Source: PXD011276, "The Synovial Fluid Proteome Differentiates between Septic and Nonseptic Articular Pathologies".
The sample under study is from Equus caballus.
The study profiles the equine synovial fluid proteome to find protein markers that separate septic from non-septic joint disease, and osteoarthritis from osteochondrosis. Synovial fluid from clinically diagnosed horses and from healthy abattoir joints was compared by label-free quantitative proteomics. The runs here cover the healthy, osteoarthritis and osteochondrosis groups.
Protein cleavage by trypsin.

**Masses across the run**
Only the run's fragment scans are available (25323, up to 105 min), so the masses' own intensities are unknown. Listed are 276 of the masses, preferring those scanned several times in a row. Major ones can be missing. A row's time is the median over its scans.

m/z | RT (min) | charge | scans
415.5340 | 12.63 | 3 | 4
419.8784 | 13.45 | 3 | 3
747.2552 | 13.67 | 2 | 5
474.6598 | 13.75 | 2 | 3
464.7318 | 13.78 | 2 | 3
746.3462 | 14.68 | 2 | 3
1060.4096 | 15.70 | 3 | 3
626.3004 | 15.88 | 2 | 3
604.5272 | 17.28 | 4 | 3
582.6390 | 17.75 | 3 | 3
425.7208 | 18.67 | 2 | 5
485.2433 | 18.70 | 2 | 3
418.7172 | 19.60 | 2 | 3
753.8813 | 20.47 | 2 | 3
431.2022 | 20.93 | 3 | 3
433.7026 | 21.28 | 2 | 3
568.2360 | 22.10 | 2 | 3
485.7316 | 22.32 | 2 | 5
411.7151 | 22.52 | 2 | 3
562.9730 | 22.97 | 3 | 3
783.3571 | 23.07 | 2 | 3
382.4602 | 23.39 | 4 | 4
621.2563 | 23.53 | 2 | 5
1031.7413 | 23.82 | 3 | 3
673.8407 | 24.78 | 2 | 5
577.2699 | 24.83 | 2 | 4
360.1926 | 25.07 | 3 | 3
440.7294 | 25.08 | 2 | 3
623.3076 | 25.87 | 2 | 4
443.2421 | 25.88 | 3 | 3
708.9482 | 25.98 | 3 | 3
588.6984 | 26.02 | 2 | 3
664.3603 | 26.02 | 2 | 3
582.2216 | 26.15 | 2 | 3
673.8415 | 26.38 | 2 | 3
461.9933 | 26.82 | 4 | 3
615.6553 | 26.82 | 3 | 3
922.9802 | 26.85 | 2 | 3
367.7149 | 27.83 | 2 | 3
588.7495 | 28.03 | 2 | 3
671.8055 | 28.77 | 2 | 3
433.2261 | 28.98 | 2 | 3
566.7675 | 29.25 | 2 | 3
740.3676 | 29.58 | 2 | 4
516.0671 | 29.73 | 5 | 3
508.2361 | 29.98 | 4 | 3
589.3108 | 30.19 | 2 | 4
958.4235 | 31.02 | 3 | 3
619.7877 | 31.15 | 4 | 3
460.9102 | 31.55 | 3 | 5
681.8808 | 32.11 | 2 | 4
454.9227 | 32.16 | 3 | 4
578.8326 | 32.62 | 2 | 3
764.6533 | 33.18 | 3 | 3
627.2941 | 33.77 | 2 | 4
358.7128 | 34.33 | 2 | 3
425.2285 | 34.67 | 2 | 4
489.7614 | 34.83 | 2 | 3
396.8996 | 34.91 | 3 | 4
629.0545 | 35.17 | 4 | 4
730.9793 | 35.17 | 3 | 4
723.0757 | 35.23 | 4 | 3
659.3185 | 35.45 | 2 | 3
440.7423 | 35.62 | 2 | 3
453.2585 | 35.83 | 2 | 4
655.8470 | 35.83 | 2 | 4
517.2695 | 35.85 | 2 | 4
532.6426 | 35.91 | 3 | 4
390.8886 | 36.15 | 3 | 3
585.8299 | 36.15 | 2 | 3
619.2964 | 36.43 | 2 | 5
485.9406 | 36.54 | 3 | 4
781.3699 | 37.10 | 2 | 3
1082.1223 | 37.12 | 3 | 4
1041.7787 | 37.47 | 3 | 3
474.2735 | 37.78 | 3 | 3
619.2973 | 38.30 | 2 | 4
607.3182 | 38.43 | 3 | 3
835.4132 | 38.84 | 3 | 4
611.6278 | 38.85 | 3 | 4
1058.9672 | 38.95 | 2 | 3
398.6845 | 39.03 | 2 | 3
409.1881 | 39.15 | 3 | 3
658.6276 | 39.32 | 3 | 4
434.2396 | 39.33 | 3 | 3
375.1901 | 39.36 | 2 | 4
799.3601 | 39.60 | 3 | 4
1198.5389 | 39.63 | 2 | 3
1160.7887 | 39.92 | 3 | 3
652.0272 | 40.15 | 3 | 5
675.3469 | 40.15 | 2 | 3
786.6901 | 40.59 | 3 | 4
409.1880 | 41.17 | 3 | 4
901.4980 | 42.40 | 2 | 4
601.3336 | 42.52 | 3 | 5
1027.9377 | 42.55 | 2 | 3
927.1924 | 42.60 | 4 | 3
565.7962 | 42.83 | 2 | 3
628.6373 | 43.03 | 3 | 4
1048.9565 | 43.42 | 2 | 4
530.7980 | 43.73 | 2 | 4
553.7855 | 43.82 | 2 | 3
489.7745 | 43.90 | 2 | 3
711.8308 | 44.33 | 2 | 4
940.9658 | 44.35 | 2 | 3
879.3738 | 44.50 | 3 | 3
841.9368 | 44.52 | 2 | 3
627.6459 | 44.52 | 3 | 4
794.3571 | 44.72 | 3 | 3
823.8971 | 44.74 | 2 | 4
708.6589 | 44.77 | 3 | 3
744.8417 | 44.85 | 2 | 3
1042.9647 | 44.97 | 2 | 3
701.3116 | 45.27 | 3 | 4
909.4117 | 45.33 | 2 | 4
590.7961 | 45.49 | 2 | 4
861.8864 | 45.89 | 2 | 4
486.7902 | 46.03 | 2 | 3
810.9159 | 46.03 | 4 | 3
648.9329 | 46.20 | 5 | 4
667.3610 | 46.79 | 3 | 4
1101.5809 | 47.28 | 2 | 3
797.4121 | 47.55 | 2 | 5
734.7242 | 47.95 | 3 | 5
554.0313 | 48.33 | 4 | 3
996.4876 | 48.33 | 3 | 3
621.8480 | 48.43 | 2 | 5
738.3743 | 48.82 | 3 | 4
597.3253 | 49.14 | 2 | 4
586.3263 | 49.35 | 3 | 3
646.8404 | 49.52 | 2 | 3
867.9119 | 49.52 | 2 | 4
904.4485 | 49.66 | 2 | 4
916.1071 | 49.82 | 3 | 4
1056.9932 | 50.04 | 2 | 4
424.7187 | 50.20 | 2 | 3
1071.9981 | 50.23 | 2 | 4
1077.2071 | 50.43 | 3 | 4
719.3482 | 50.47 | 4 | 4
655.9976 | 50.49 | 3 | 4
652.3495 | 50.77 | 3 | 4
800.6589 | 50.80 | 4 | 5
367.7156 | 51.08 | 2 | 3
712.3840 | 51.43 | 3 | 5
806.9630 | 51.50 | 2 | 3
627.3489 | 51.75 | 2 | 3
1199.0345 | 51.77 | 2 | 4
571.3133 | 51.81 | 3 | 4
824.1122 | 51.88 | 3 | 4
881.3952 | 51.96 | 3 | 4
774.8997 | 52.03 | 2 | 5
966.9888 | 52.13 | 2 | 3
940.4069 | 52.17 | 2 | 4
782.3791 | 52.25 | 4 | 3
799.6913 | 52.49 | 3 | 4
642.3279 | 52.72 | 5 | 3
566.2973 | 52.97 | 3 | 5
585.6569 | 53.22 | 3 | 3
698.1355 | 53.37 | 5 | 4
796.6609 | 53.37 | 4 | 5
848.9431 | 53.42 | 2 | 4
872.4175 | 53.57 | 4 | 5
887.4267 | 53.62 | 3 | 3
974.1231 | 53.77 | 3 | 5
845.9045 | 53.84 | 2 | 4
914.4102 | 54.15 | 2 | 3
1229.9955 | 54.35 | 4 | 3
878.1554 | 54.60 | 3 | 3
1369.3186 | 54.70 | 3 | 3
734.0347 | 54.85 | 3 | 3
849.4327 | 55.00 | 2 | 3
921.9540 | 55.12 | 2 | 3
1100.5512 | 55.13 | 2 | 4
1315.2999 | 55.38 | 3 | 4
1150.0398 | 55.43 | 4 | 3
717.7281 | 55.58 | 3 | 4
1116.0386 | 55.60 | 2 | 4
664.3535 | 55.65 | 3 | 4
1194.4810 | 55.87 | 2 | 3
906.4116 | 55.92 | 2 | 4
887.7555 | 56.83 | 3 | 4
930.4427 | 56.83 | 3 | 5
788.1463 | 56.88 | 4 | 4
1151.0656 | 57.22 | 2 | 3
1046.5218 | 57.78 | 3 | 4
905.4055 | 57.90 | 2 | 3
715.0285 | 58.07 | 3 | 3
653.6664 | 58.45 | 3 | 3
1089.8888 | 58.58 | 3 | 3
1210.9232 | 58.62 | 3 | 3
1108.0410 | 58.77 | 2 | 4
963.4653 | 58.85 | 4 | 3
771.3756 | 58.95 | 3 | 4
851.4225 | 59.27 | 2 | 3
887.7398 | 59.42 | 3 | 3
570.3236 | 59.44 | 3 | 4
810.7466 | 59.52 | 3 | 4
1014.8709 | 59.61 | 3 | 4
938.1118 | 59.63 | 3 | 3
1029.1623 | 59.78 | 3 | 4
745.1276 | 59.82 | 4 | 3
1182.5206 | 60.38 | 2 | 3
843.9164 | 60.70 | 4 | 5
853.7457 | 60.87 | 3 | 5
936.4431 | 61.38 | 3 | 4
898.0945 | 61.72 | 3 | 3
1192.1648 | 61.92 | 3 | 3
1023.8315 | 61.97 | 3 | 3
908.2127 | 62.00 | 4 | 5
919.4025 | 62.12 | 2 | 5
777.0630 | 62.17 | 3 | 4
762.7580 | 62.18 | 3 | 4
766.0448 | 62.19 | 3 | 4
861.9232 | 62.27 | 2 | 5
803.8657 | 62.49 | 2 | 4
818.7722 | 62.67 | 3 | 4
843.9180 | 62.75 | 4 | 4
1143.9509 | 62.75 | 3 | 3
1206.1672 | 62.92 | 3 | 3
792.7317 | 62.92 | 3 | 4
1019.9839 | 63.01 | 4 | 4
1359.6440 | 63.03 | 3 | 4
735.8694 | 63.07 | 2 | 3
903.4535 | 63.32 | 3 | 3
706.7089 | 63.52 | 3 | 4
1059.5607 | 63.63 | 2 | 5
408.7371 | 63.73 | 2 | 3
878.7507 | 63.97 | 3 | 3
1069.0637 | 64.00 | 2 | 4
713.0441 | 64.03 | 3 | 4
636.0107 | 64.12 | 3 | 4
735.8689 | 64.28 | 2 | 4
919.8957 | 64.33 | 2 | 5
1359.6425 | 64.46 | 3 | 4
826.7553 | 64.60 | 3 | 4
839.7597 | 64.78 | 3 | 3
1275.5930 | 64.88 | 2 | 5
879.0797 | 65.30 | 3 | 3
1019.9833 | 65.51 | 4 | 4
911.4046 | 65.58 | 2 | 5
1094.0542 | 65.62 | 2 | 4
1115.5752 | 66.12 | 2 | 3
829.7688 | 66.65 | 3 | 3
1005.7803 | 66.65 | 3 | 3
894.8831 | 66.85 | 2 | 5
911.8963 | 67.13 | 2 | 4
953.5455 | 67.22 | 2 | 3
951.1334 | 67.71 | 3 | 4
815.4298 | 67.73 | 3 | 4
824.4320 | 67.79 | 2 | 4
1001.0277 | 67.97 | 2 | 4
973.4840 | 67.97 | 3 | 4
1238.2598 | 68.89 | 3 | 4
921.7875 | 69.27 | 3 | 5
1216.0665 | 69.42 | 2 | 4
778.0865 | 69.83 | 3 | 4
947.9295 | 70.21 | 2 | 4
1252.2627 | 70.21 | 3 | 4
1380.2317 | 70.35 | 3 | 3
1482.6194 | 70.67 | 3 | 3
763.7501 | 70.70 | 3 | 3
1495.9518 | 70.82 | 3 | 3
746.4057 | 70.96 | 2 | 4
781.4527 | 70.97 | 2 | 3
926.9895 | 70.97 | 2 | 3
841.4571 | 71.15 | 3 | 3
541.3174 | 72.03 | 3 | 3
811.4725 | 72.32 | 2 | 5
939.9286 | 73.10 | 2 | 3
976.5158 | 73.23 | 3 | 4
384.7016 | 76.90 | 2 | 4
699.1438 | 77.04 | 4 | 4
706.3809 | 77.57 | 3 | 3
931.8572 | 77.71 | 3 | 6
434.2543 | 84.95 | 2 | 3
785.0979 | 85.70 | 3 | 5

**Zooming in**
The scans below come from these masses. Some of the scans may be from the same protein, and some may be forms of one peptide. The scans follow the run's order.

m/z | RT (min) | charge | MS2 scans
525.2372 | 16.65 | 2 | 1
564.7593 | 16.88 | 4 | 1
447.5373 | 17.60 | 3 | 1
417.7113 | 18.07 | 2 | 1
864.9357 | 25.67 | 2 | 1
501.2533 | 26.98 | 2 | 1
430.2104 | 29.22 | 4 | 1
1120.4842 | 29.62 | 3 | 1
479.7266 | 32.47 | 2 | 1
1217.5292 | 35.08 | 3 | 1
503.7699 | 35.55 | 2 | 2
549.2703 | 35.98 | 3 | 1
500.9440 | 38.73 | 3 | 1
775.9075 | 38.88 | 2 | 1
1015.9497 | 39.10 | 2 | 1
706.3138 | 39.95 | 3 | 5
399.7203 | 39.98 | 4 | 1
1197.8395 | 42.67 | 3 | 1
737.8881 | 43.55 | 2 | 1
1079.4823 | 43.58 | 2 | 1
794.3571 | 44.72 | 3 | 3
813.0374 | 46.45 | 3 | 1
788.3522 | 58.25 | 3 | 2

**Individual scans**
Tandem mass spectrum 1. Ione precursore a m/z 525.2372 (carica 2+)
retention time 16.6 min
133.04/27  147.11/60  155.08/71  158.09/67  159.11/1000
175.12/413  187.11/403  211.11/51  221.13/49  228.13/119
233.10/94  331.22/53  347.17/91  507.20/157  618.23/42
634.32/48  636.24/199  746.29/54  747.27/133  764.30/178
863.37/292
Best hit: SVVQEC[Carbamidomethyl]GDR, very strong
Source protein: AIG1-type G domain-containing protein (LOC100147160, A0A3Q2GW83)
Fragment matches:
133.04/27(Imm-C(cam))  147.11/60(?)  155.08/71(?)  158.09/67(y(1)-NH3)  159.11/1000(a(2))
175.12/413(y(1))  187.11/403(b(2))  211.11/51(?)  221.13/49(?)  228.13/119(internal-VQ)
233.10/94(?)  331.22/53(?)  347.17/91(y(3))  507.20/157(y(4))  618.23/42(y(5)-H2O)
634.32/48(?)  636.24/199(y(5))  746.29/54(y(6)-H2O)  747.27/133(y(6)-NH3)  764.30/178(y(6))
863.37/292(y(7))

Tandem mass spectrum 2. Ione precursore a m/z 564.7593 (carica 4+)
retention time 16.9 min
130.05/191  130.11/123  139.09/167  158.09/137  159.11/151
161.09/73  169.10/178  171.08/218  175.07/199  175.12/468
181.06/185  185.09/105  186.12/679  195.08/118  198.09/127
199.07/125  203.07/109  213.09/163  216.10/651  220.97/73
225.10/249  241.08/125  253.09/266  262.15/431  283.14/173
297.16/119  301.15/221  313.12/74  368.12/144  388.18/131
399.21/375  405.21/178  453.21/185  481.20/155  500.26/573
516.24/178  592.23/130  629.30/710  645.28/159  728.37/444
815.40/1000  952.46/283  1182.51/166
Best hit: GKDSQETSQLDDHSVETHSR, very strong
Source protein: Secreted phosphoprotein 1 (SPP1, F7AYC1)
Fragment matches:
130.05/191(?)  130.11/123(?)  139.09/167(?)  158.09/137(y(1)-NH3)  159.11/151(?)
161.09/73(?)  169.10/178(b(2)-NH3)  171.08/218(?)  175.07/199(internal-DS-CO)  175.12/468(y(1))
181.06/185(?)  185.09/105(?)  186.12/679(b(2))  195.08/118(?)  198.09/127(internal-SQ-H2O)
199.07/125(?)  203.07/109(internal-DS)  213.09/163(?)  216.10/651(internal-SQ)  220.97/73(?)
225.10/249(internal-HS)  241.08/125(?)  253.09/266(internal-DH)  262.15/431(y(2))  283.14/173(b(3)-H2O)
297.16/119(?)  301.15/221(b(3))  313.12/74(?)  368.12/144(internal-DDH)  388.18/131(b(4))
399.21/375(y(3))  405.21/178(?)  453.21/185(internal-HSVE)  481.20/155(internal-LDDH)  500.26/573(y(4))
516.24/178(b(5))  592.23/130(?)  629.30/710(y(5))  645.28/159(b(6))  728.37/444(y(6))
815.40/1000(y(7))  952.46/283(y(8))  1182.51/166(y(10))

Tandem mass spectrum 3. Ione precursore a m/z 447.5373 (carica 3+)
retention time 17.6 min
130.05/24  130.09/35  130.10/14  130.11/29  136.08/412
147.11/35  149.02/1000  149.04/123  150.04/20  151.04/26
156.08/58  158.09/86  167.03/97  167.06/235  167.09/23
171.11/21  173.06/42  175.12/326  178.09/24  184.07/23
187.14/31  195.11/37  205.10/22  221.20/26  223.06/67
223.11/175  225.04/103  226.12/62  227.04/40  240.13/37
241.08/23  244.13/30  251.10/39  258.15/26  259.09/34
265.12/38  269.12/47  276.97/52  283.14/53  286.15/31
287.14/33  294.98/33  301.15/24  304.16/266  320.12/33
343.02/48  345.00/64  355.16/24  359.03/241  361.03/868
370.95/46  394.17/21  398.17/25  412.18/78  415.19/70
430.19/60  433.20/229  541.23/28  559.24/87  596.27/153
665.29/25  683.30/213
Best hit: GDKEEVSYEER, very strong
Source protein: Heme-binding protein 1 (HEBP1, A0A9L0RVR8)
Fragment matches:
130.05/24(?)  130.09/35(?)  130.10/14(?)  130.11/29(?)  136.08/412(Imm-Y)
147.11/35(?)  149.02/1000(?)  149.04/123(?)  150.04/20(?)  151.04/26(?)
156.08/58(?)  158.09/86(y(1)-NH3)  167.03/97(?)  167.06/235(?)  167.09/23(?)
171.11/21(?)  173.06/42(b(2))  175.12/326(y(1))  178.09/24(?)  184.07/23(?)
187.14/31(?)  195.11/37(?)  205.10/22(?)  221.20/26(?)  223.06/67(?)
223.11/175(?)  225.04/103(?)  226.12/62(?)  227.04/40(?)  240.13/37(?)
241.08/23(?)  244.13/30(?)  251.10/39(?)  258.15/26(?)  259.09/34(?)
265.12/38(?)  269.12/47(?)  276.97/52(?)  283.14/53(b(3)-H2O)  286.15/31(y(2)-H2O)
287.14/33(y(2)-NH3)  294.98/33(?)  301.15/24(b(3))  304.16/266(y(2))  320.12/33(?)
343.02/48(?)  345.00/64(?)  355.16/24(?)  359.03/241(?)  361.03/868(?)
370.95/46(?)  394.17/21(?)  398.17/25(?)  412.18/78(b(4)-H2O)  415.19/70(y(3)-H2O)
430.19/60(b(4))  433.20/229(y(3))  541.23/28(b(5)-H2O)  559.24/87(b(5))  596.27/153(y(4))
665.29/25(y(5)-H2O)  683.30/213(y(5))

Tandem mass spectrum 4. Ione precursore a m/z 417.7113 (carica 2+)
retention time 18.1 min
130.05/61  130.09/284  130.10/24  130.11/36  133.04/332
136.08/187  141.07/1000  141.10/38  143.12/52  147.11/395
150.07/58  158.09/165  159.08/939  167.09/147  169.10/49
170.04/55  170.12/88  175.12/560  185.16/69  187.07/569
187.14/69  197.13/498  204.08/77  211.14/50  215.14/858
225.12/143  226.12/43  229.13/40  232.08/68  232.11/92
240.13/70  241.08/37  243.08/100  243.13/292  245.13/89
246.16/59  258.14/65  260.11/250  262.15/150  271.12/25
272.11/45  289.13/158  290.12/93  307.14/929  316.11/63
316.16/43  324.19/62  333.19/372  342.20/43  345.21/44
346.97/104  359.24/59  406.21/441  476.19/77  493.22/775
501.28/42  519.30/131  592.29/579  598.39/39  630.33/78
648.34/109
Best hit: EIVC[Carbamidomethyl]ASR, very strong
Source protein: AIG1-type G domain-containing protein (F7BTI3)
Fragment matches:
130.05/61(?)  130.09/284(?)  130.10/24(?)  130.11/36(?)  133.04/332(Imm-C(cam))
136.08/187(?)  141.07/1000(?)  141.10/38(?)  143.12/52(?)  147.11/395(?)
150.07/58(?)  158.09/165(y(1)-NH3)  159.08/939(?)  167.09/147(?)  169.10/49(?)
170.04/55(?)  170.12/88(?)  175.12/560(y(1))  185.16/69(?)  187.07/569(?)
187.14/69(?)  197.13/498(?)  204.08/77(?)  211.14/50(?)  215.14/858(a(2))
225.12/143(b(2)-H2O)  226.12/43(?)  229.13/40(?)  232.08/68(?)  232.11/92(?)
240.13/70(?)  241.08/37(?)  243.08/100(?)  243.13/292(b(2))  245.13/89(y(2)-NH3)
246.16/59(?)  258.14/65(?)  260.11/250(?)  262.15/150(y(2))  271.12/25(?)
272.11/45(?)  289.13/158(?)  290.12/93(?)  307.14/929(?)  316.11/63(?)
316.16/43(y(3)-NH3)  324.19/62(b(3)-H2O)  333.19/372(y(3))  342.20/43(b(3))  345.21/44(?)
346.97/104(?)  359.24/59(?)  406.21/441(?)  476.19/77(y(4)-NH3)  493.22/775(y(4))
501.28/42(?)  519.30/131(?)  592.29/579(y(5))  598.39/39(?)  630.33/78(?)
648.34/109(?)

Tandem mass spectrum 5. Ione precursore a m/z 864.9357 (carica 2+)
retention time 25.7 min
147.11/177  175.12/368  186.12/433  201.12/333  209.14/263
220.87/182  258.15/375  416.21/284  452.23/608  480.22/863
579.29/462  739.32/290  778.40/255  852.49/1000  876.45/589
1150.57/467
Best hit: DLNHVC[Carbamidomethyl]VISETGKEK, strong
Source protein: Hypoxanthine phosphoribosyltransferase (HPRT1, F6SZG4)
Fragment matches:
147.11/177(y(1))  175.12/368(?)  186.12/433(internal-GK)  201.12/333(a(2))  209.14/263(?)
220.87/182(?)  258.15/375(y(2)-H2O)  416.21/284(internal-ETGK)  452.23/608(a(4))  480.22/863(b(4))
579.29/462(b(5))  739.32/290(b(6))  778.40/255(y(7))  852.49/1000(?)  876.45/589(?)
1150.57/467(y(10))

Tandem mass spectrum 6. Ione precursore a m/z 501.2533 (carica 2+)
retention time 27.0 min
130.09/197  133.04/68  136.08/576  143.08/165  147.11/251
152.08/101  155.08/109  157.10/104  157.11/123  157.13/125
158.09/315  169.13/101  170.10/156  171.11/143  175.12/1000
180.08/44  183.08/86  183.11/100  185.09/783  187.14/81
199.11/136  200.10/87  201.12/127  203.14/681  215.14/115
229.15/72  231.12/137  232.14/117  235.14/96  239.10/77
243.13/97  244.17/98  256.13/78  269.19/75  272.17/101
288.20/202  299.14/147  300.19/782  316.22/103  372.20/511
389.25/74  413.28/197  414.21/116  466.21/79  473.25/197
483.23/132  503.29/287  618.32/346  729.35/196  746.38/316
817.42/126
Best hit: [Acetyl]-AAAQDNTLR, very strong
Source protein: AIG1-type G domain-containing protein (LOC100147160, A0A3Q2GW83)
Fragment matches:
130.09/197(?)  133.04/68(?)  136.08/576(?)  143.08/165(?)  147.11/251(?)
152.08/101(?)  155.08/109(?)  157.10/104(a(2))  157.11/123(y(1)-H2O)  157.13/125(?)
158.09/315(y(1)-NH3)  169.13/101(?)  170.10/156(?)  171.11/143(?)  175.12/1000(y(1))
180.08/44(?)  183.08/86(?)  183.11/100(?)  185.09/783(b(2))  187.14/81(?)
199.11/136(?)  200.10/87(?)  201.12/127(?)  203.14/681(?)  215.14/115(?)
229.15/72(?)  231.12/137(?)  232.14/117(?)  235.14/96(?)  239.10/77(?)
243.13/97(?)  244.17/98(?)  256.13/78(b(3))  269.19/75(?)  272.17/101(?)
288.20/202(y(2))  299.14/147(?)  300.19/782(?)  316.22/103(?)  372.20/511(?)
389.25/74(y(3))  413.28/197(?)  414.21/116(?)  466.21/79(?)  473.25/197(?)
483.23/132(?)  503.29/287(y(4))  618.32/346(y(5))  729.35/196(y(6)-NH3)  746.38/316(y(6))
817.42/126(y(7))

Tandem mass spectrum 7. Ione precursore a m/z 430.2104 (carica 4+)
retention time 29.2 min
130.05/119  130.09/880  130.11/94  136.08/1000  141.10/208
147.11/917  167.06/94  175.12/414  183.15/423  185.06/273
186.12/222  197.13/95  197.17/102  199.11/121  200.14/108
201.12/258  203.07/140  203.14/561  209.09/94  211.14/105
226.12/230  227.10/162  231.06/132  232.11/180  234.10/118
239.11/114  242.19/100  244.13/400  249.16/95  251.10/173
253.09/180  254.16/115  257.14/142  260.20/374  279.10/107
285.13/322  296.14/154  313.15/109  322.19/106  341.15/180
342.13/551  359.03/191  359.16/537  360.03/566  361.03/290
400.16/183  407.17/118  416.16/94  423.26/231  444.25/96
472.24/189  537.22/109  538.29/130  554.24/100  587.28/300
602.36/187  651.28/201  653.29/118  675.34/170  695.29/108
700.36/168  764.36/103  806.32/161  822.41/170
Best hit: KDDLEGTHFHDYLK, very strong
Source protein: AIG1-type G domain-containing protein (F7BTI3)
Fragment matches:
130.05/119(?)  130.09/880(y(1)-NH3)  130.11/94(?)  136.08/1000(Imm-Y)  141.10/208(?)
147.11/917(y(1))  167.06/94(?)  175.12/414(?)  183.15/423(?)  185.06/273(?)
186.12/222(?)  197.13/95(?)  197.17/102(?)  199.11/121(?)  200.14/108(?)
201.12/258(?)  203.07/140(internal-DD-CO)  203.14/561(?)  209.09/94(?)  211.14/105(?)
226.12/230(b(2)-H2O)  227.10/162(b(2)-NH3)  231.06/132(internal-DD)  232.11/180(?)  234.10/118(?)
239.11/114(internal-TH)  242.19/100(y(2)-H2O)  244.13/400(b(2))  249.16/95(?)  251.10/173(internal-DY-CO)
253.09/180(internal-HD)  254.16/115(?)  257.14/142(internal-HF-CO)  260.20/374(y(2))  279.10/107(internal-DY)
285.13/322(internal-HF)  296.14/154(internal-GTH)  313.15/109(?)  322.19/106(?)  341.15/180(b(3)-H2O)
342.13/551(b(3)-NH3)  359.03/191(?)  359.16/537(b(3))  360.03/566(?)  361.03/290(?)
400.16/183(internal-FHD)  407.17/118(?)  416.16/94(internal-HDY)  423.26/231(y(3))  444.25/96(a(4))
472.24/189(b(4))  537.22/109(internal-HFHD)  538.29/130(y(4))  554.24/100(?)  587.28/300(?)
602.36/187(?)  651.28/201(?)  653.29/118(?)  675.34/170(y(5))  695.29/108(?)
700.36/168(?)  764.36/103(?)  806.32/161(?)  822.41/170(y(6))

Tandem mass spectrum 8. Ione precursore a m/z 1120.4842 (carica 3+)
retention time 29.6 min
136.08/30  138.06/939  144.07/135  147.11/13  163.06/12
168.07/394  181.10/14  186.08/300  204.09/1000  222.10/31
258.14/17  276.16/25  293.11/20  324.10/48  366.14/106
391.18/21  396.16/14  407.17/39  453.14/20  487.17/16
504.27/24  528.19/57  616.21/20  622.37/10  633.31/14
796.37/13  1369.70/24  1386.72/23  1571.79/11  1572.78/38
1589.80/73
Best hit: unidentified

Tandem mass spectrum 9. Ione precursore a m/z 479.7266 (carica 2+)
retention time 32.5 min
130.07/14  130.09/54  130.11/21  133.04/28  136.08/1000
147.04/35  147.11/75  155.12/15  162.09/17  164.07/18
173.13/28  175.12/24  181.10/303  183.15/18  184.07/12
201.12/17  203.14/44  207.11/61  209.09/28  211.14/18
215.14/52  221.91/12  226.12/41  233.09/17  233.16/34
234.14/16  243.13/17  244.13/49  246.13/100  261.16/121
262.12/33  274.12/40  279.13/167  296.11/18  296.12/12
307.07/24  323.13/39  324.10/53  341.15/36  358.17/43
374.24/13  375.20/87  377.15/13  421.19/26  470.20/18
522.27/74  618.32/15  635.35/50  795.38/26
Best hit: YC[Carbamidomethyl]LFNNK, very strong
Source protein: AIG1-type G domain-containing protein (F7BTI3)
Fragment matches:
130.07/14(?)  130.09/54(y(1)-NH3)  130.11/21(?)  133.04/28(Imm-C(cam))  136.08/1000(Imm-Y)
147.04/35(?)  147.11/75(y(1))  155.12/15(?)  162.09/17(?)  164.07/18(?)
173.13/28(?)  175.12/24(?)  181.10/303(?)  183.15/18(?)  184.07/12(?)
201.12/17(?)  203.14/44(?)  207.11/61(?)  209.09/28(?)  211.14/18(?)
215.14/52(?)  221.91/12(?)  226.12/41(?)  233.09/17(?)  233.16/34(?)
234.14/16(?)  243.13/17(?)  244.13/49(y(2)-NH3)  246.13/100(internal-C[Carbamidomethyl]L-CO)  261.16/121(y(2))
262.12/33(internal-FN)  274.12/40(internal-C[Carbamidomethyl]L)  279.13/167(?)  296.11/18(a(2))  296.12/12(?)
307.07/24(?)  323.13/39(?)  324.10/53(b(2))  341.15/36(?)  358.17/43(y(3)-NH3)
374.24/13(?)  375.20/87(y(3))  377.15/13(?)  421.19/26(internal-C[Carbamidomethyl]LF)  470.20/18(?)
522.27/74(y(4))  618.32/15(y(5)-NH3)  635.35/50(y(5))  795.38/26(y(6))

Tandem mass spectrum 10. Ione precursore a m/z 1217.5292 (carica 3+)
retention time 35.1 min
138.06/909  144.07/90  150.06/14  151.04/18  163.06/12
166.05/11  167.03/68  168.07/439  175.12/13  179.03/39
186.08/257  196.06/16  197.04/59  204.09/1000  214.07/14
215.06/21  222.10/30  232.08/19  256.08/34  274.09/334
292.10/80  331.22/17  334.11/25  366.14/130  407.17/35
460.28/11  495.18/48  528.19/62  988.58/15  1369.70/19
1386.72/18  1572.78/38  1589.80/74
Best hit: not identified

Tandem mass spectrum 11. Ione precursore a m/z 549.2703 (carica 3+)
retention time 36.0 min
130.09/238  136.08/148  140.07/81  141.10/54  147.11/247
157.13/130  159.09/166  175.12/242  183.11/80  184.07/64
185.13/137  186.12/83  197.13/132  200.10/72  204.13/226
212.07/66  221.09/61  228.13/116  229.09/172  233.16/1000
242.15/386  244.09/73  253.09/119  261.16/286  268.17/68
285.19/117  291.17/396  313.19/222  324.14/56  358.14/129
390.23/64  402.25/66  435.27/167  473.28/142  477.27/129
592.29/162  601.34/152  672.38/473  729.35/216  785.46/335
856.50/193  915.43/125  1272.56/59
Best hit: IFINNEWHDSVSGK, very strong
Source protein: Aldehyde dehydrogenase 1A1 (ALDH1A1, P15437)
Fragment matches:
130.09/238(y(1)-NH3)  136.08/148(?)  140.07/81(?)  141.10/54(?)  147.11/247(y(1))
157.13/130(?)  159.09/166(Imm-W)  175.12/242(?)  183.11/80(?)  184.07/64(?)
185.13/137(?)  186.12/83(y(2)-H2O)  197.13/132(?)  200.10/72(?)  204.13/226(y(2))
212.07/66(?)  221.09/61(?)  228.13/116(internal-IN)  229.09/172(internal-NN)  233.16/1000(a(2))
242.15/386(?)  244.09/73(internal-NE)  253.09/119(internal-HD)  261.16/286(b(2))  268.17/68(?)
285.19/117(?)  291.17/396(y(3))  313.19/222(?)  324.14/56(internal-WH)  358.14/129(internal-NNE)
390.23/64(y(4))  402.25/66(?)  435.27/167(?)  473.28/142(?)  477.27/129(y(5))
592.29/162(y(6))  601.34/152(?)  672.38/473(?)  729.35/216(y(7))  785.46/335(?)
856.50/193(?)  915.43/125(y(8))  1272.56/59(y(11))

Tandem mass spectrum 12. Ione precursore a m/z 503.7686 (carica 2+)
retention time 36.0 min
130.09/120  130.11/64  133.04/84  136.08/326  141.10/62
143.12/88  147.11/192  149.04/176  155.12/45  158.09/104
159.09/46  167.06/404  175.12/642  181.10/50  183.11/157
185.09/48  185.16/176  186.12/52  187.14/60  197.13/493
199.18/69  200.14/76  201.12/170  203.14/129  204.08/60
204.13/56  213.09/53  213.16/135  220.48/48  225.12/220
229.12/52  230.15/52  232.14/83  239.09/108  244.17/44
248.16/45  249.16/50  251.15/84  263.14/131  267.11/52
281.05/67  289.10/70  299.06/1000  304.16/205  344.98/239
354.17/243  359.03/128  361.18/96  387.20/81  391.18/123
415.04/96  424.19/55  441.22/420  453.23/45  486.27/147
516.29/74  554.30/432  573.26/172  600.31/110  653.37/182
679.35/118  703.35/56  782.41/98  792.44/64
Best hit: [Gln->pyro-Glu]-QIEVLHER, very strong
Source protein: AIG1-type G domain-containing protein (F7BTI3)
Fragment matches:
130.09/120(?)  130.11/64(?)  133.04/84(?)  136.08/326(?)  141.10/62(?)
143.12/88(?)  147.11/192(?)  149.04/176(?)  155.12/45(?)  158.09/104(y(1)-NH3)
159.09/46(?)  167.06/404(?)  175.12/642(y(1))  181.10/50(?)  183.11/157(?)
185.09/48(?)  185.16/176(?)  186.12/52(?)  187.14/60(?)  197.13/493(a(2))
199.18/69(?)  200.14/76(?)  201.12/170(?)  203.14/129(?)  204.08/60(?)
204.13/56(?)  213.09/53(?)  213.16/135(?)  220.48/48(?)  225.12/220(b(2))
229.12/52(?)  230.15/52(?)  232.14/83(?)  239.09/108(?)  244.17/44(?)
248.16/45(?)  249.16/50(?)  251.15/84(?)  263.14/131(?)  267.11/52(?)
281.05/67(?)  289.10/70(?)  299.06/1000(?)  304.16/205(y(2))  344.98/239(?)
354.17/243(b(3))  359.03/128(?)  361.18/96(?)  387.20/81(?)  391.18/123(?)
415.04/96(?)  424.19/55(y(3)-NH3)  441.22/420(y(3))  453.23/45(b(4))  486.27/147(?)
516.29/74(?)  554.30/432(y(4))  573.26/172(?)  600.31/110(?)  653.37/182(y(5))
679.35/118(?)  703.35/56(?)  782.41/98(y(6))  792.44/64(?)

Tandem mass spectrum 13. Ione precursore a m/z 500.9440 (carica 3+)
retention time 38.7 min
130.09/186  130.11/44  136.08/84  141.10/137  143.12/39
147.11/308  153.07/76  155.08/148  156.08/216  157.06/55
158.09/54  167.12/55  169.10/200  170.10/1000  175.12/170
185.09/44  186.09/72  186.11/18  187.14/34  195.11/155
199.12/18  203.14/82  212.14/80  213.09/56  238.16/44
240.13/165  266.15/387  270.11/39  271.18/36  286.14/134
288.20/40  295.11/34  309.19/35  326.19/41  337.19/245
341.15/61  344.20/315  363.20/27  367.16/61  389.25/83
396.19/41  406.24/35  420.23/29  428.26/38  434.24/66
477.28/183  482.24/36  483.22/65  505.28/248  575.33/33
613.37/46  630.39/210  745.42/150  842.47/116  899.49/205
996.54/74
Best hit: PAAPPAPGPDQLTLR, very strong
Source protein: Synaptic vesicle membrane protein VAT-1 homolog (VAT1, F6XC16)
Fragment matches:
130.09/186(?)  130.11/44(?)  136.08/84(?)  141.10/137(a(2))  143.12/39(?)
147.11/308(?)  153.07/76(?)  155.08/148(?)  156.08/216(?)  157.06/55(?)
158.09/54(y(1)-NH3)  167.12/55(?)  169.10/200(b(2))  170.10/1000(?)  175.12/170(y(1))
185.09/44(?)  186.09/72(?)  186.11/18(?)  187.14/34(?)  195.11/155(?)
199.12/18(?)  203.14/82(?)  212.14/80(a(3))  213.09/56(?)  238.16/44(?)
240.13/165(b(3))  266.15/387(internal-APP)  270.11/39(internal-GPD)  271.18/36(y(2)-NH3)  286.14/134(?)
288.20/40(y(2))  295.11/34(?)  309.19/35(a(4))  326.19/41(?)  337.19/245(b(4))
341.15/61(internal-PDQ)  344.20/315(?)  363.20/27(internal-PPAP)  367.16/61(internal-PGPD)  389.25/83(y(3))
396.19/41(?)  406.24/35(a(5))  420.23/29(internal-PPAPG)  428.26/38(?)  434.24/66(b(5))
477.28/183(a(6))  482.24/36(?)  483.22/65(?)  505.28/248(b(6))  575.33/33(?)
613.37/46(y(5)-NH3)  630.39/210(y(5))  745.42/150(y(6))  842.47/116(y(7))  899.49/205(y(8))
996.54/74(y(9))

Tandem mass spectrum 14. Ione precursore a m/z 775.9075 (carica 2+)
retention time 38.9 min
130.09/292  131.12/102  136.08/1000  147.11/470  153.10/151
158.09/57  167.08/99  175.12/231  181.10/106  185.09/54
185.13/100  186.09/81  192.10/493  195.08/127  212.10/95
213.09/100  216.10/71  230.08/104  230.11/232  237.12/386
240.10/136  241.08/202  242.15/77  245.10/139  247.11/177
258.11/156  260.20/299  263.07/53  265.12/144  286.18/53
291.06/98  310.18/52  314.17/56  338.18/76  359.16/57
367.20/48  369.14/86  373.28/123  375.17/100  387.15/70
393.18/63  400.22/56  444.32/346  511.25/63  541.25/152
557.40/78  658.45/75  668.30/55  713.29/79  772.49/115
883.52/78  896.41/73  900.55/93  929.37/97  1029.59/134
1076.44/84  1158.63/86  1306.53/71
Best hit: YTQEEQNTIALIK, very strong
Source protein: AIG1-type G domain-containing protein (LOC100147160, A0A3Q2GW83)
Fragment matches:
130.09/292(y(1)-NH3)  131.12/102(?)  136.08/1000(Imm-Y)  147.11/470(y(1))  153.10/151(?)
158.09/57(?)  167.08/99(?)  175.12/231(?)  181.10/106(?)  185.09/54(?)
185.13/100(internal-IA)  186.09/81(?)  192.10/493(?)  195.08/127(?)  212.10/95(internal-TQ-H2O)
213.09/100(?)  216.10/71(internal-NT)  230.08/104(?)  230.11/232(internal-TQ)  237.12/386(a(2))
240.10/136(internal-QE-H2O)  241.08/202(?)  242.15/77(?)  245.10/139(?)  247.11/177(b(2)-H2O)
258.11/156(internal-QE)  260.20/299(y(2))  263.07/53(?)  265.12/144(b(2))  286.18/53(internal-TIA)
291.06/98(?)  310.18/52(?)  314.17/56(?)  338.18/76(?)  359.16/57(internal-TQE)
367.20/48(?)  369.14/86(internal-QEE-H2O)  373.28/123(y(3))  375.17/100(b(3)-H2O)  387.15/70(internal-QEE)
393.18/63(b(3))  400.22/56(internal-NTIA)  444.32/346(y(4))  511.25/63(?)  541.25/152(?)
557.40/78(y(5))  658.45/75(y(6))  668.30/55(?)  713.29/79(?)  772.49/115(y(7))
883.52/78(y(8)-NH3)  896.41/73(?)  900.55/93(y(8))  929.37/97(?)  1029.59/134(y(9))
1076.44/84(?)  1158.63/86(y(10))  1306.53/71(?)

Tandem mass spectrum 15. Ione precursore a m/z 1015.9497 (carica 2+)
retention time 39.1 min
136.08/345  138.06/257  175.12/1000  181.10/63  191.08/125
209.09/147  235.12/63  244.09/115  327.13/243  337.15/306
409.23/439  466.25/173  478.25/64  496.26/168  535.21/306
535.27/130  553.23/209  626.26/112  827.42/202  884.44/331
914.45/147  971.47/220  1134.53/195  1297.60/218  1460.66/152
Best hit: no confident match

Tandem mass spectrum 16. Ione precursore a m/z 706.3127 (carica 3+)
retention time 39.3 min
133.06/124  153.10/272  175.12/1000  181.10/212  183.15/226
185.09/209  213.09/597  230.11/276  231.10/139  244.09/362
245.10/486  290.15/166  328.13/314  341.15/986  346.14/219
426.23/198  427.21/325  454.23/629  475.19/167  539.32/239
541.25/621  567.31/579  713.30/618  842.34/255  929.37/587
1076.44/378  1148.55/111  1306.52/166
Best hit: LPDQLPM[Oxidation]TEFSEGDNHDR, very strong
Source protein: Clusterin (CLU, Q29482)
Fragment matches:
133.06/124(?)  153.10/272(?)  175.12/1000(y(1))  181.10/212(?)  183.15/226(a(2))
185.09/209(internal-PD-CO)  213.09/597(internal-PD)  230.11/276(?)  231.10/139(internal-TE)  244.09/362(internal-DQ)
245.10/486(internal-PM[Oxidation])  290.15/166(y(2))  328.13/314(internal-PM[Oxidation]T-H2O)  341.15/986(internal-PDQ)  346.14/219(internal-PM[Oxidation]T)
426.23/198(a(4))  427.21/325(y(3))  454.23/629(b(4))  475.19/167(internal-PM[Oxidation]TE)  539.32/239(a(5))
541.25/621(y(4))  567.31/579(b(5))  713.30/618(y(6))  842.34/255(y(7))  929.37/587(y(8))
1076.44/378(y(9))  1148.55/111(?)  1306.52/166(y(11))

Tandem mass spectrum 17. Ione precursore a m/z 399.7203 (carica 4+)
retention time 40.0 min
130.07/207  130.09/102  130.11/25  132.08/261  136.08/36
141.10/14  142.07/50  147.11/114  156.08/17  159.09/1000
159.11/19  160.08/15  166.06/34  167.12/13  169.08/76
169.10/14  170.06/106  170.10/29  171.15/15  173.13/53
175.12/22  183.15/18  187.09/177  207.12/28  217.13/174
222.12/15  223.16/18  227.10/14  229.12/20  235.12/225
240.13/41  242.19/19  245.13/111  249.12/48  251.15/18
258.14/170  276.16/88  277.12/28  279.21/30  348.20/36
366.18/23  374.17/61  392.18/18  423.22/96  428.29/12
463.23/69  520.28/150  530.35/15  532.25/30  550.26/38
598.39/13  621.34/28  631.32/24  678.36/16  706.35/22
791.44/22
Best hit: IKPHIDSVWPFEK, very strong
Source protein: Synaptic vesicle membrane protein VAT-1 homolog (VAT1, F6XC16)
Fragment matches:
130.07/207(?)  130.09/102(y(1)-NH3)  130.11/25(?)  132.08/261(?)  136.08/36(?)
141.10/14(?)  142.07/50(?)  147.11/114(y(1))  156.08/17(?)  159.09/1000(Imm-W)
159.11/19(?)  160.08/15(?)  166.06/34(?)  167.12/13(?)  169.08/76(?)
169.10/14(?)  170.06/106(?)  170.10/29(?)  171.15/15(?)  173.13/53(?)
175.12/22(?)  183.15/18(?)  187.09/177(?)  207.12/28(internal-PH-CO)  217.13/174(internal-PF-CO)
222.12/15(?)  223.16/18(internal-HI-CO)  227.10/14(?)  229.12/20(internal-ID)  235.12/225(internal-PH)
240.13/41(?)  242.19/19(b(2))  245.13/111(internal-PF)  249.12/48(internal-FE-CO)  251.15/18(internal-HI)
258.14/170(y(2)-H2O)  276.16/88(y(2))  277.12/28(internal-FE)  279.21/30(?)  348.20/36(internal-PHI)
366.18/23(internal-HID)  374.17/61(internal-PFE)  392.18/18(?)  423.22/96(y(3))  428.29/12(?)
463.23/69(internal-PHID)  520.28/150(y(4))  530.35/15(?)  532.25/30(?)  550.26/38(internal-PHIDS)
598.39/13(?)  621.34/28(?)  631.32/24(?)  678.36/16(?)  706.35/22(y(5))
791.44/22(b(7))

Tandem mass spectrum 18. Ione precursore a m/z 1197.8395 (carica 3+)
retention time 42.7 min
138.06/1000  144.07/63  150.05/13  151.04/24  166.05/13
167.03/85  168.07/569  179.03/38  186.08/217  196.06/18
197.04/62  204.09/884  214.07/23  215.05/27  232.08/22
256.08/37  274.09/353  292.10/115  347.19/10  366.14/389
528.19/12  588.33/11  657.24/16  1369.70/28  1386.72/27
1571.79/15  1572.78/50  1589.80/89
Best hit: none found

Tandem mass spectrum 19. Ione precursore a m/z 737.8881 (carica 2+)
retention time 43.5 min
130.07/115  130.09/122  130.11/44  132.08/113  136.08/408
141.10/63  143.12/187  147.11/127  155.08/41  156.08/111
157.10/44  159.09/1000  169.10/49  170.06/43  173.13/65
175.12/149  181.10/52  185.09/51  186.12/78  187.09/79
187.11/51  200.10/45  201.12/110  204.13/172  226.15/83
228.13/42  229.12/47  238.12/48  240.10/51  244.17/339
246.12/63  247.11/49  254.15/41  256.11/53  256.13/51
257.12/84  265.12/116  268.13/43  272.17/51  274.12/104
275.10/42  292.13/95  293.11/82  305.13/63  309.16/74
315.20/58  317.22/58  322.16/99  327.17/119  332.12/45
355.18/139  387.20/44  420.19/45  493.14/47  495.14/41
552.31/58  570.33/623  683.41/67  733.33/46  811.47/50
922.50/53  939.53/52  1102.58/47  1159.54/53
Best hit: VSWYQQIPGTAPK, very strong
Source protein: a variant or close relative of Immmunoglobulin lambda light chain variable region (IGL, A0A0A1E6K4)
Fragment matches:
130.07/115(?)  130.09/122(y(1)-NH3)  130.11/44(?)  132.08/113(?)  136.08/408(Imm-Y)
141.10/63(?)  143.12/187(?)  147.11/127(y(1))  155.08/41(internal-PG)  156.08/111(?)
157.10/44(?)  159.09/1000(Imm-W)  169.10/49(b(2)-H2O)  170.06/43(?)  173.13/65(?)
175.12/149(?)  181.10/52(?)  185.09/51(?)  186.12/78(?)  187.09/79(?)
187.11/51(b(2))  200.10/45(?)  201.12/110(?)  204.13/172(?)  226.15/83(y(2)-H2O)
228.13/42(?)  229.12/47(?)  238.12/48(internal-PGT-H2O)  240.10/51(?)  244.17/339(y(2))
246.12/63(internal-SW-CO)  247.11/49(?)  254.15/41(?)  256.11/53(internal-SW-H2O)  256.13/51(internal-PGT)
257.12/84(internal-QQ)  265.12/116(?)  268.13/43(?)  272.17/51(?)  274.12/104(internal-SW)
275.10/42(?)  292.13/95(internal-YQ)  293.11/82(?)  305.13/63(?)  309.16/74(?)
315.20/58(y(3))  317.22/58(?)  322.16/99(?)  327.17/119(internal-PGTA)  332.12/45(?)
355.18/139(b(3)-H2O)  387.20/44(?)  420.19/45(internal-YQQ)  493.14/47(?)  495.14/41(?)
552.31/58(y(6)-H2O)  570.33/623(y(6))  683.41/67(y(7))  733.33/46(?)  811.47/50(y(8))
922.50/53(y(9)-NH3)  939.53/52(y(9))  1102.58/47(y(10))  1159.54/53(?)

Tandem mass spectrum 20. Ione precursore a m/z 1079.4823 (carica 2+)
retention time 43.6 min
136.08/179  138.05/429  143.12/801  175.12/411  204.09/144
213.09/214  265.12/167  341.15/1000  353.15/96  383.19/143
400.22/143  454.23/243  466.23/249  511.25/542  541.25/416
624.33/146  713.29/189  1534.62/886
Best hit: [Carbamidomethyl]-LPDQLPMTEFSEGDNHDR, very weak
Source protein: Clusterin (CLU, Q29482), if the peptide is right
Fragment matches:
136.08/179(?)  138.05/429(?)  143.12/801(a(1))  175.12/411(y(1))  204.09/144(?)
213.09/214(internal-PD)  265.12/167(?)  341.15/1000(internal-PDQ)  353.15/96(?)  383.19/143(b(3))
400.22/143(?)  454.23/243(internal-PDQL)  466.23/249(?)  511.25/542(b(4))  541.25/416(y(4))
624.33/146(b(5))  713.29/189(y(6))  1534.62/886(y(13))

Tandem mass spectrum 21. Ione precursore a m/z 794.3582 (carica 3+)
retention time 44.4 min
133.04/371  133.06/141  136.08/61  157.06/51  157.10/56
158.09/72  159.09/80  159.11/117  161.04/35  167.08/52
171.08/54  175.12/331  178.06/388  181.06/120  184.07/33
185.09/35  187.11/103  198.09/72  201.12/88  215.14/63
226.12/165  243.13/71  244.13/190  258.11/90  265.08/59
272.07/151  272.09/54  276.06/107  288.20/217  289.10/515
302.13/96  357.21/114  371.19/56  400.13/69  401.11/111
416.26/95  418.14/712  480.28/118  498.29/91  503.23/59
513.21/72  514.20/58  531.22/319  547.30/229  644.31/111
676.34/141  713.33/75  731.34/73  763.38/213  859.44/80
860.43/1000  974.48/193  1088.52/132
Best hit: C[Carbamidomethyl]QEILSVDC[Carbamidomethyl]STNNPSQ[Deamidated]MQLR, very strong
Source protein: Clusterin (CLU, Q29482)
Fragment matches:
133.04/371(a(1))  133.06/141(?)  136.08/61(?)  157.06/51(?)  157.10/56(internal-PS-CO)
158.09/72(y(1)-NH3)  159.09/80(?)  159.11/117(internal-SV-CO)  161.04/35(?)  167.08/52(internal-PS-H2O)
171.08/54(?)  175.12/331(y(1))  178.06/388(?)  181.06/120(?)  184.07/33(?)
185.09/35(internal-PS)  187.11/103(internal-SV)  198.09/72(?)  201.12/88(internal-LS)  215.14/63(internal-EI-CO)
226.12/165(?)  243.13/71(internal-EI)  244.13/190(?)  258.11/90(internal-QE)  265.08/59(?)
272.07/151(b(2)-NH3)  272.09/54(?)  276.06/107(internal-DC[Carbamidomethyl])  288.20/217(y(2))  289.10/515(b(2))
302.13/96(internal-SVD)  357.21/114(?)  371.19/56(internal-QEI)  400.13/69(b(3)-H2O)  401.11/111(b(3)-NH3)
416.26/95(y(3))  418.14/712(b(3))  480.28/118(?)  498.29/91(?)  503.23/59(a(4))
513.21/72(b(4)-H2O)  514.20/58(b(4)-NH3)  531.22/319(b(4))  547.30/229(y(4))  644.31/111(b(5))
676.34/141(y(5))  713.33/75(b(6)-H2O)  731.34/73(b(6))  763.38/213(y(6))  859.44/80(?)
860.43/1000(y(7))  974.48/193(y(8))  1088.52/132(y(9))

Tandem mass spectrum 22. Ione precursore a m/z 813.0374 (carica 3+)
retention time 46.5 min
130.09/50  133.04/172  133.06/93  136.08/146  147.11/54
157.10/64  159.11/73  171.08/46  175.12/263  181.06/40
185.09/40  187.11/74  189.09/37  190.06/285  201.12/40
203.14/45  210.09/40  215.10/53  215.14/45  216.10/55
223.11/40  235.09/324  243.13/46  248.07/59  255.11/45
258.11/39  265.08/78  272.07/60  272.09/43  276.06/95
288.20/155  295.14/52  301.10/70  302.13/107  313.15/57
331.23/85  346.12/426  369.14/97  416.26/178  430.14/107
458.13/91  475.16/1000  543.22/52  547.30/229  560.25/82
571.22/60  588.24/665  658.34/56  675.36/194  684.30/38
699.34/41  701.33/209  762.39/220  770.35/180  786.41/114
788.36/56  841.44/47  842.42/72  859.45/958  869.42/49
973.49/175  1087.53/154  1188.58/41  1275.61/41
Compared with scan 21, this peptide measures about 56.04 Da heavier. Shared peaks include scan 21's y(1), y(2), y(3) and y(4).
Best hit: [Carbamidomethyl]-C[Carbamidomethyl]QEILSVDC[Carbamidomethyl]STNNPSQMQLR, moderate
Source protein: Clusterin (CLU, Q29482), if the peptide is right
Fragment matches:
130.09/50(?)  133.04/172(Imm-C(cam))  133.06/93(?)  136.08/146(?)  147.11/54(?)
157.10/64(internal-PS-CO)  159.11/73(internal-SV-CO)  171.08/46(internal-ST-H2O)  175.12/263(y(1))  181.06/40(?)
185.09/40(internal-PS)  187.11/74(internal-SV)  189.09/37(internal-ST)  190.06/285(a(1))  201.12/40(internal-LS)
203.14/45(?)  210.09/40(?)  215.10/53(internal-VD)  215.14/45(internal-EI-CO)  216.10/55(internal-TN)
223.11/40(?)  235.09/324(?)  243.13/46(internal-EI)  248.07/59(internal-C[Carbamidomethyl]S)  255.11/45(?)
258.11/39(internal-QE)  265.08/78(?)  272.07/60(?)  272.09/43(?)  276.06/95(internal-DC[Carbamidomethyl])
288.20/155(y(2))  295.14/52(internal-PSQ-H2O)  301.10/70(?)  302.13/107(internal-SVD)  313.15/57(internal-PSQ)
331.23/85(?)  346.12/426(b(2))  369.14/97(?)  416.26/178(y(3))  430.14/107(?)
458.13/91(b(3)-NH3)  475.16/1000(b(3))  543.22/52(?)  547.30/229(y(4))  560.25/82(a(4))
571.22/60(b(4)-NH3)  588.24/665(b(4))  658.34/56(y(5)-NH3)  675.36/194(y(5))  684.30/38(b(5)-NH3)
699.34/41(?)  701.33/209(b(5))  762.39/220(y(6))  770.35/180(b(6)-H2O)  786.41/114(?)
788.36/56(b(6))  841.44/47(y(7)-H2O)  842.42/72(y(7)-NH3)  859.45/958(y(7))  869.42/49(b(7)-H2O)
973.49/175(y(8))  1087.53/154(y(9))  1188.58/41(y(10))  1275.61/41(y(11))

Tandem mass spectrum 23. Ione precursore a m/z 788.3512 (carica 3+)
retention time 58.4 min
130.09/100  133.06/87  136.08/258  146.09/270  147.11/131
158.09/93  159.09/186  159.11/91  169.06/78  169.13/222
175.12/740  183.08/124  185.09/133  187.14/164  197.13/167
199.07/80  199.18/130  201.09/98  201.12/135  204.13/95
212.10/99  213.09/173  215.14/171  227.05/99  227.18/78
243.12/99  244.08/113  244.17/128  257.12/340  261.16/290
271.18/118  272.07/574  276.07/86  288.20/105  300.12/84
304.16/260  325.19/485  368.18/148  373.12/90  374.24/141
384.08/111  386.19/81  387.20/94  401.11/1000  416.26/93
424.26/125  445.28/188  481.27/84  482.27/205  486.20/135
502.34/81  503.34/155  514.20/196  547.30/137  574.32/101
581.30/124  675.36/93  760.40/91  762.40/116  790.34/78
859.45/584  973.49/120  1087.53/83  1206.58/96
Relative to scan 21, the neutral mass is about 18.02 Da lighter. Recurring here: that scan's y(1), y(2), y(3) and y(4).
Best hit: C[Pyro-carbamidomethyl]QEILSVDC[Carbamidomethyl]STNNPSQMQLR, moderate
Source protein: Clusterin (CLU, Q29482), if the peptide is right
Fragment matches:
130.09/100(?)  133.06/87(?)  136.08/258(?)  146.09/270(?)  147.11/131(?)
158.09/93(y(1)-NH3)  159.09/186(?)  159.11/91(?)  169.06/78(?)  169.13/222(?)
175.12/740(y(1))  183.08/124(?)  185.09/133(?)  187.14/164(?)  197.13/167(?)
199.07/80(?)  199.18/130(?)  201.09/98(?)  201.12/135(?)  204.13/95(?)
212.10/99(?)  213.09/173(?)  215.14/171(?)  227.05/99(?)  227.18/78(?)
243.12/99(?)  244.08/113(a(2))  244.17/128(?)  257.12/340(?)  261.16/290(?)
271.18/118(y(2)-NH3)  272.07/574(b(2))  276.07/86(?)  288.20/105(y(2))  300.12/84(?)
304.16/260(?)  325.19/485(?)  368.18/148(?)  373.12/90(a(3))  374.24/141(?)
384.08/111(b(3)-NH3)  386.19/81(?)  387.20/94(?)  401.11/1000(b(3))  416.26/93(y(3))
424.26/125(?)  445.28/188(?)  481.27/84(?)  482.27/205(?)  486.20/135(a(4))
502.34/81(?)  503.34/155(?)  514.20/196(b(4))  547.30/137(y(4))  574.32/101(?)
581.30/124(?)  675.36/93(y(5))  760.40/91(?)  762.40/116(y(6))  790.34/78(?)
859.45/584(y(7))  973.49/120(y(8))  1087.53/83(y(9))  1206.58/96(?)

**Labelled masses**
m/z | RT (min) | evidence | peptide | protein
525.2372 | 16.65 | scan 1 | SVVQEC[Carbamidomethyl]GDR | AIG1-type G domain-containing protein (A0A3Q2GW83)
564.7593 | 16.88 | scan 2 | GKDSQETSQLDDHSVETHSR | SPP1
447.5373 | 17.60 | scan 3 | GDKEEVSYEER | HEBP1
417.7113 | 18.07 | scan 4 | EIVC[Carbamidomethyl]ASR | AIG1-type G domain-containing protein (F7BTI3)
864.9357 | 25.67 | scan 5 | DLNHVC[Carbamidomethyl]VISETGKEK | HPRT1
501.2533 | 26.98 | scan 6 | [Acetyl]-AAAQDNTLR | AIG1-type G domain-containing protein (A0A3Q2GW83)
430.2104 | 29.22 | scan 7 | KDDLEGTHFHDYLK | AIG1-type G domain-containing protein (F7BTI3)
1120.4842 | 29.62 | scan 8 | unlabelled | -
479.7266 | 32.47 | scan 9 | YC[Carbamidomethyl]LFNNK | AIG1-type G domain-containing protein (F7BTI3)
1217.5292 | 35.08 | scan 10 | unlabelled | -
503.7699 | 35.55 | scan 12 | [Gln->pyro-Glu]-QIEVLHER | AIG1-type G domain-containing protein (F7BTI3)
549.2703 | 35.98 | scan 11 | IFINNEWHDSVSGK | ALDH1A1
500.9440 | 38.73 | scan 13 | PAAPPAPGPDQLTLR | VAT1
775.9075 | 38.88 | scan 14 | YTQEEQNTIALIK | AIG1-type G domain-containing protein (A0A3Q2GW83)
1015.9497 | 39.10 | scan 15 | unlabelled | -
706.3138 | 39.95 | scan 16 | LPDQLPM[Oxidation]TEFSEGDNHDR | CLU
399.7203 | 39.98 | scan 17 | IKPHIDSVWPFEK | VAT1
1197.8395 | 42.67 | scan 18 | unlabelled | -
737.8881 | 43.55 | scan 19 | VSWYQQIPGTAPK | a variant or close relative of IGL
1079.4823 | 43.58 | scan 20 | [Carbamidomethyl]-LPDQLPMTEFSEGDNHDR (only a guess) | CLU, if the peptide is right
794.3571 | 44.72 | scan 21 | C[Carbamidomethyl]QEILSVDC[Carbamidomethyl]STNNPSQ[Deamidated]MQLR | CLU
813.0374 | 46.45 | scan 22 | [Carbamidomethyl]-C[Carbamidomethyl]QEILSVDC[Carbamidomethyl]STNNPSQMQLR (uncertain) | CLU, if the peptide is right
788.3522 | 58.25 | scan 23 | C[Pyro-carbamidomethyl]QEILSVDC[Carbamidomethyl]STNNPSQMQLR (uncertain) | CLU, if the peptide is right

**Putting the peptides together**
- Scans 1, 6 and 14: 3 peptides of AIG1-type G domain-containing protein (LOC100147160, A0A3Q2GW83). These scans cover residues 2-10, 104-116 and 155-163 of its 291 residues.
- Scans 4, 7, 9 and 12: 4 peptides of AIG1-type G domain-containing protein (F7BTI3). These scans cover residues 158-171, 188-194, 238-245 and 289-295 of its 331 residues.
- Scans 13 and 17: 2 peptides of Synaptic vesicle membrane protein VAT-1 homolog (VAT1, F6XC16). These scans cover residues 75-89 and 361-373 of its 422 residues.
- Scans 16 and 21: 2 peptides of Clusterin (CLU, Q29482). These scans cover residues 265-282 and 305-324 of its 449 residues. Scans 20, 22 and 23 may belong here too.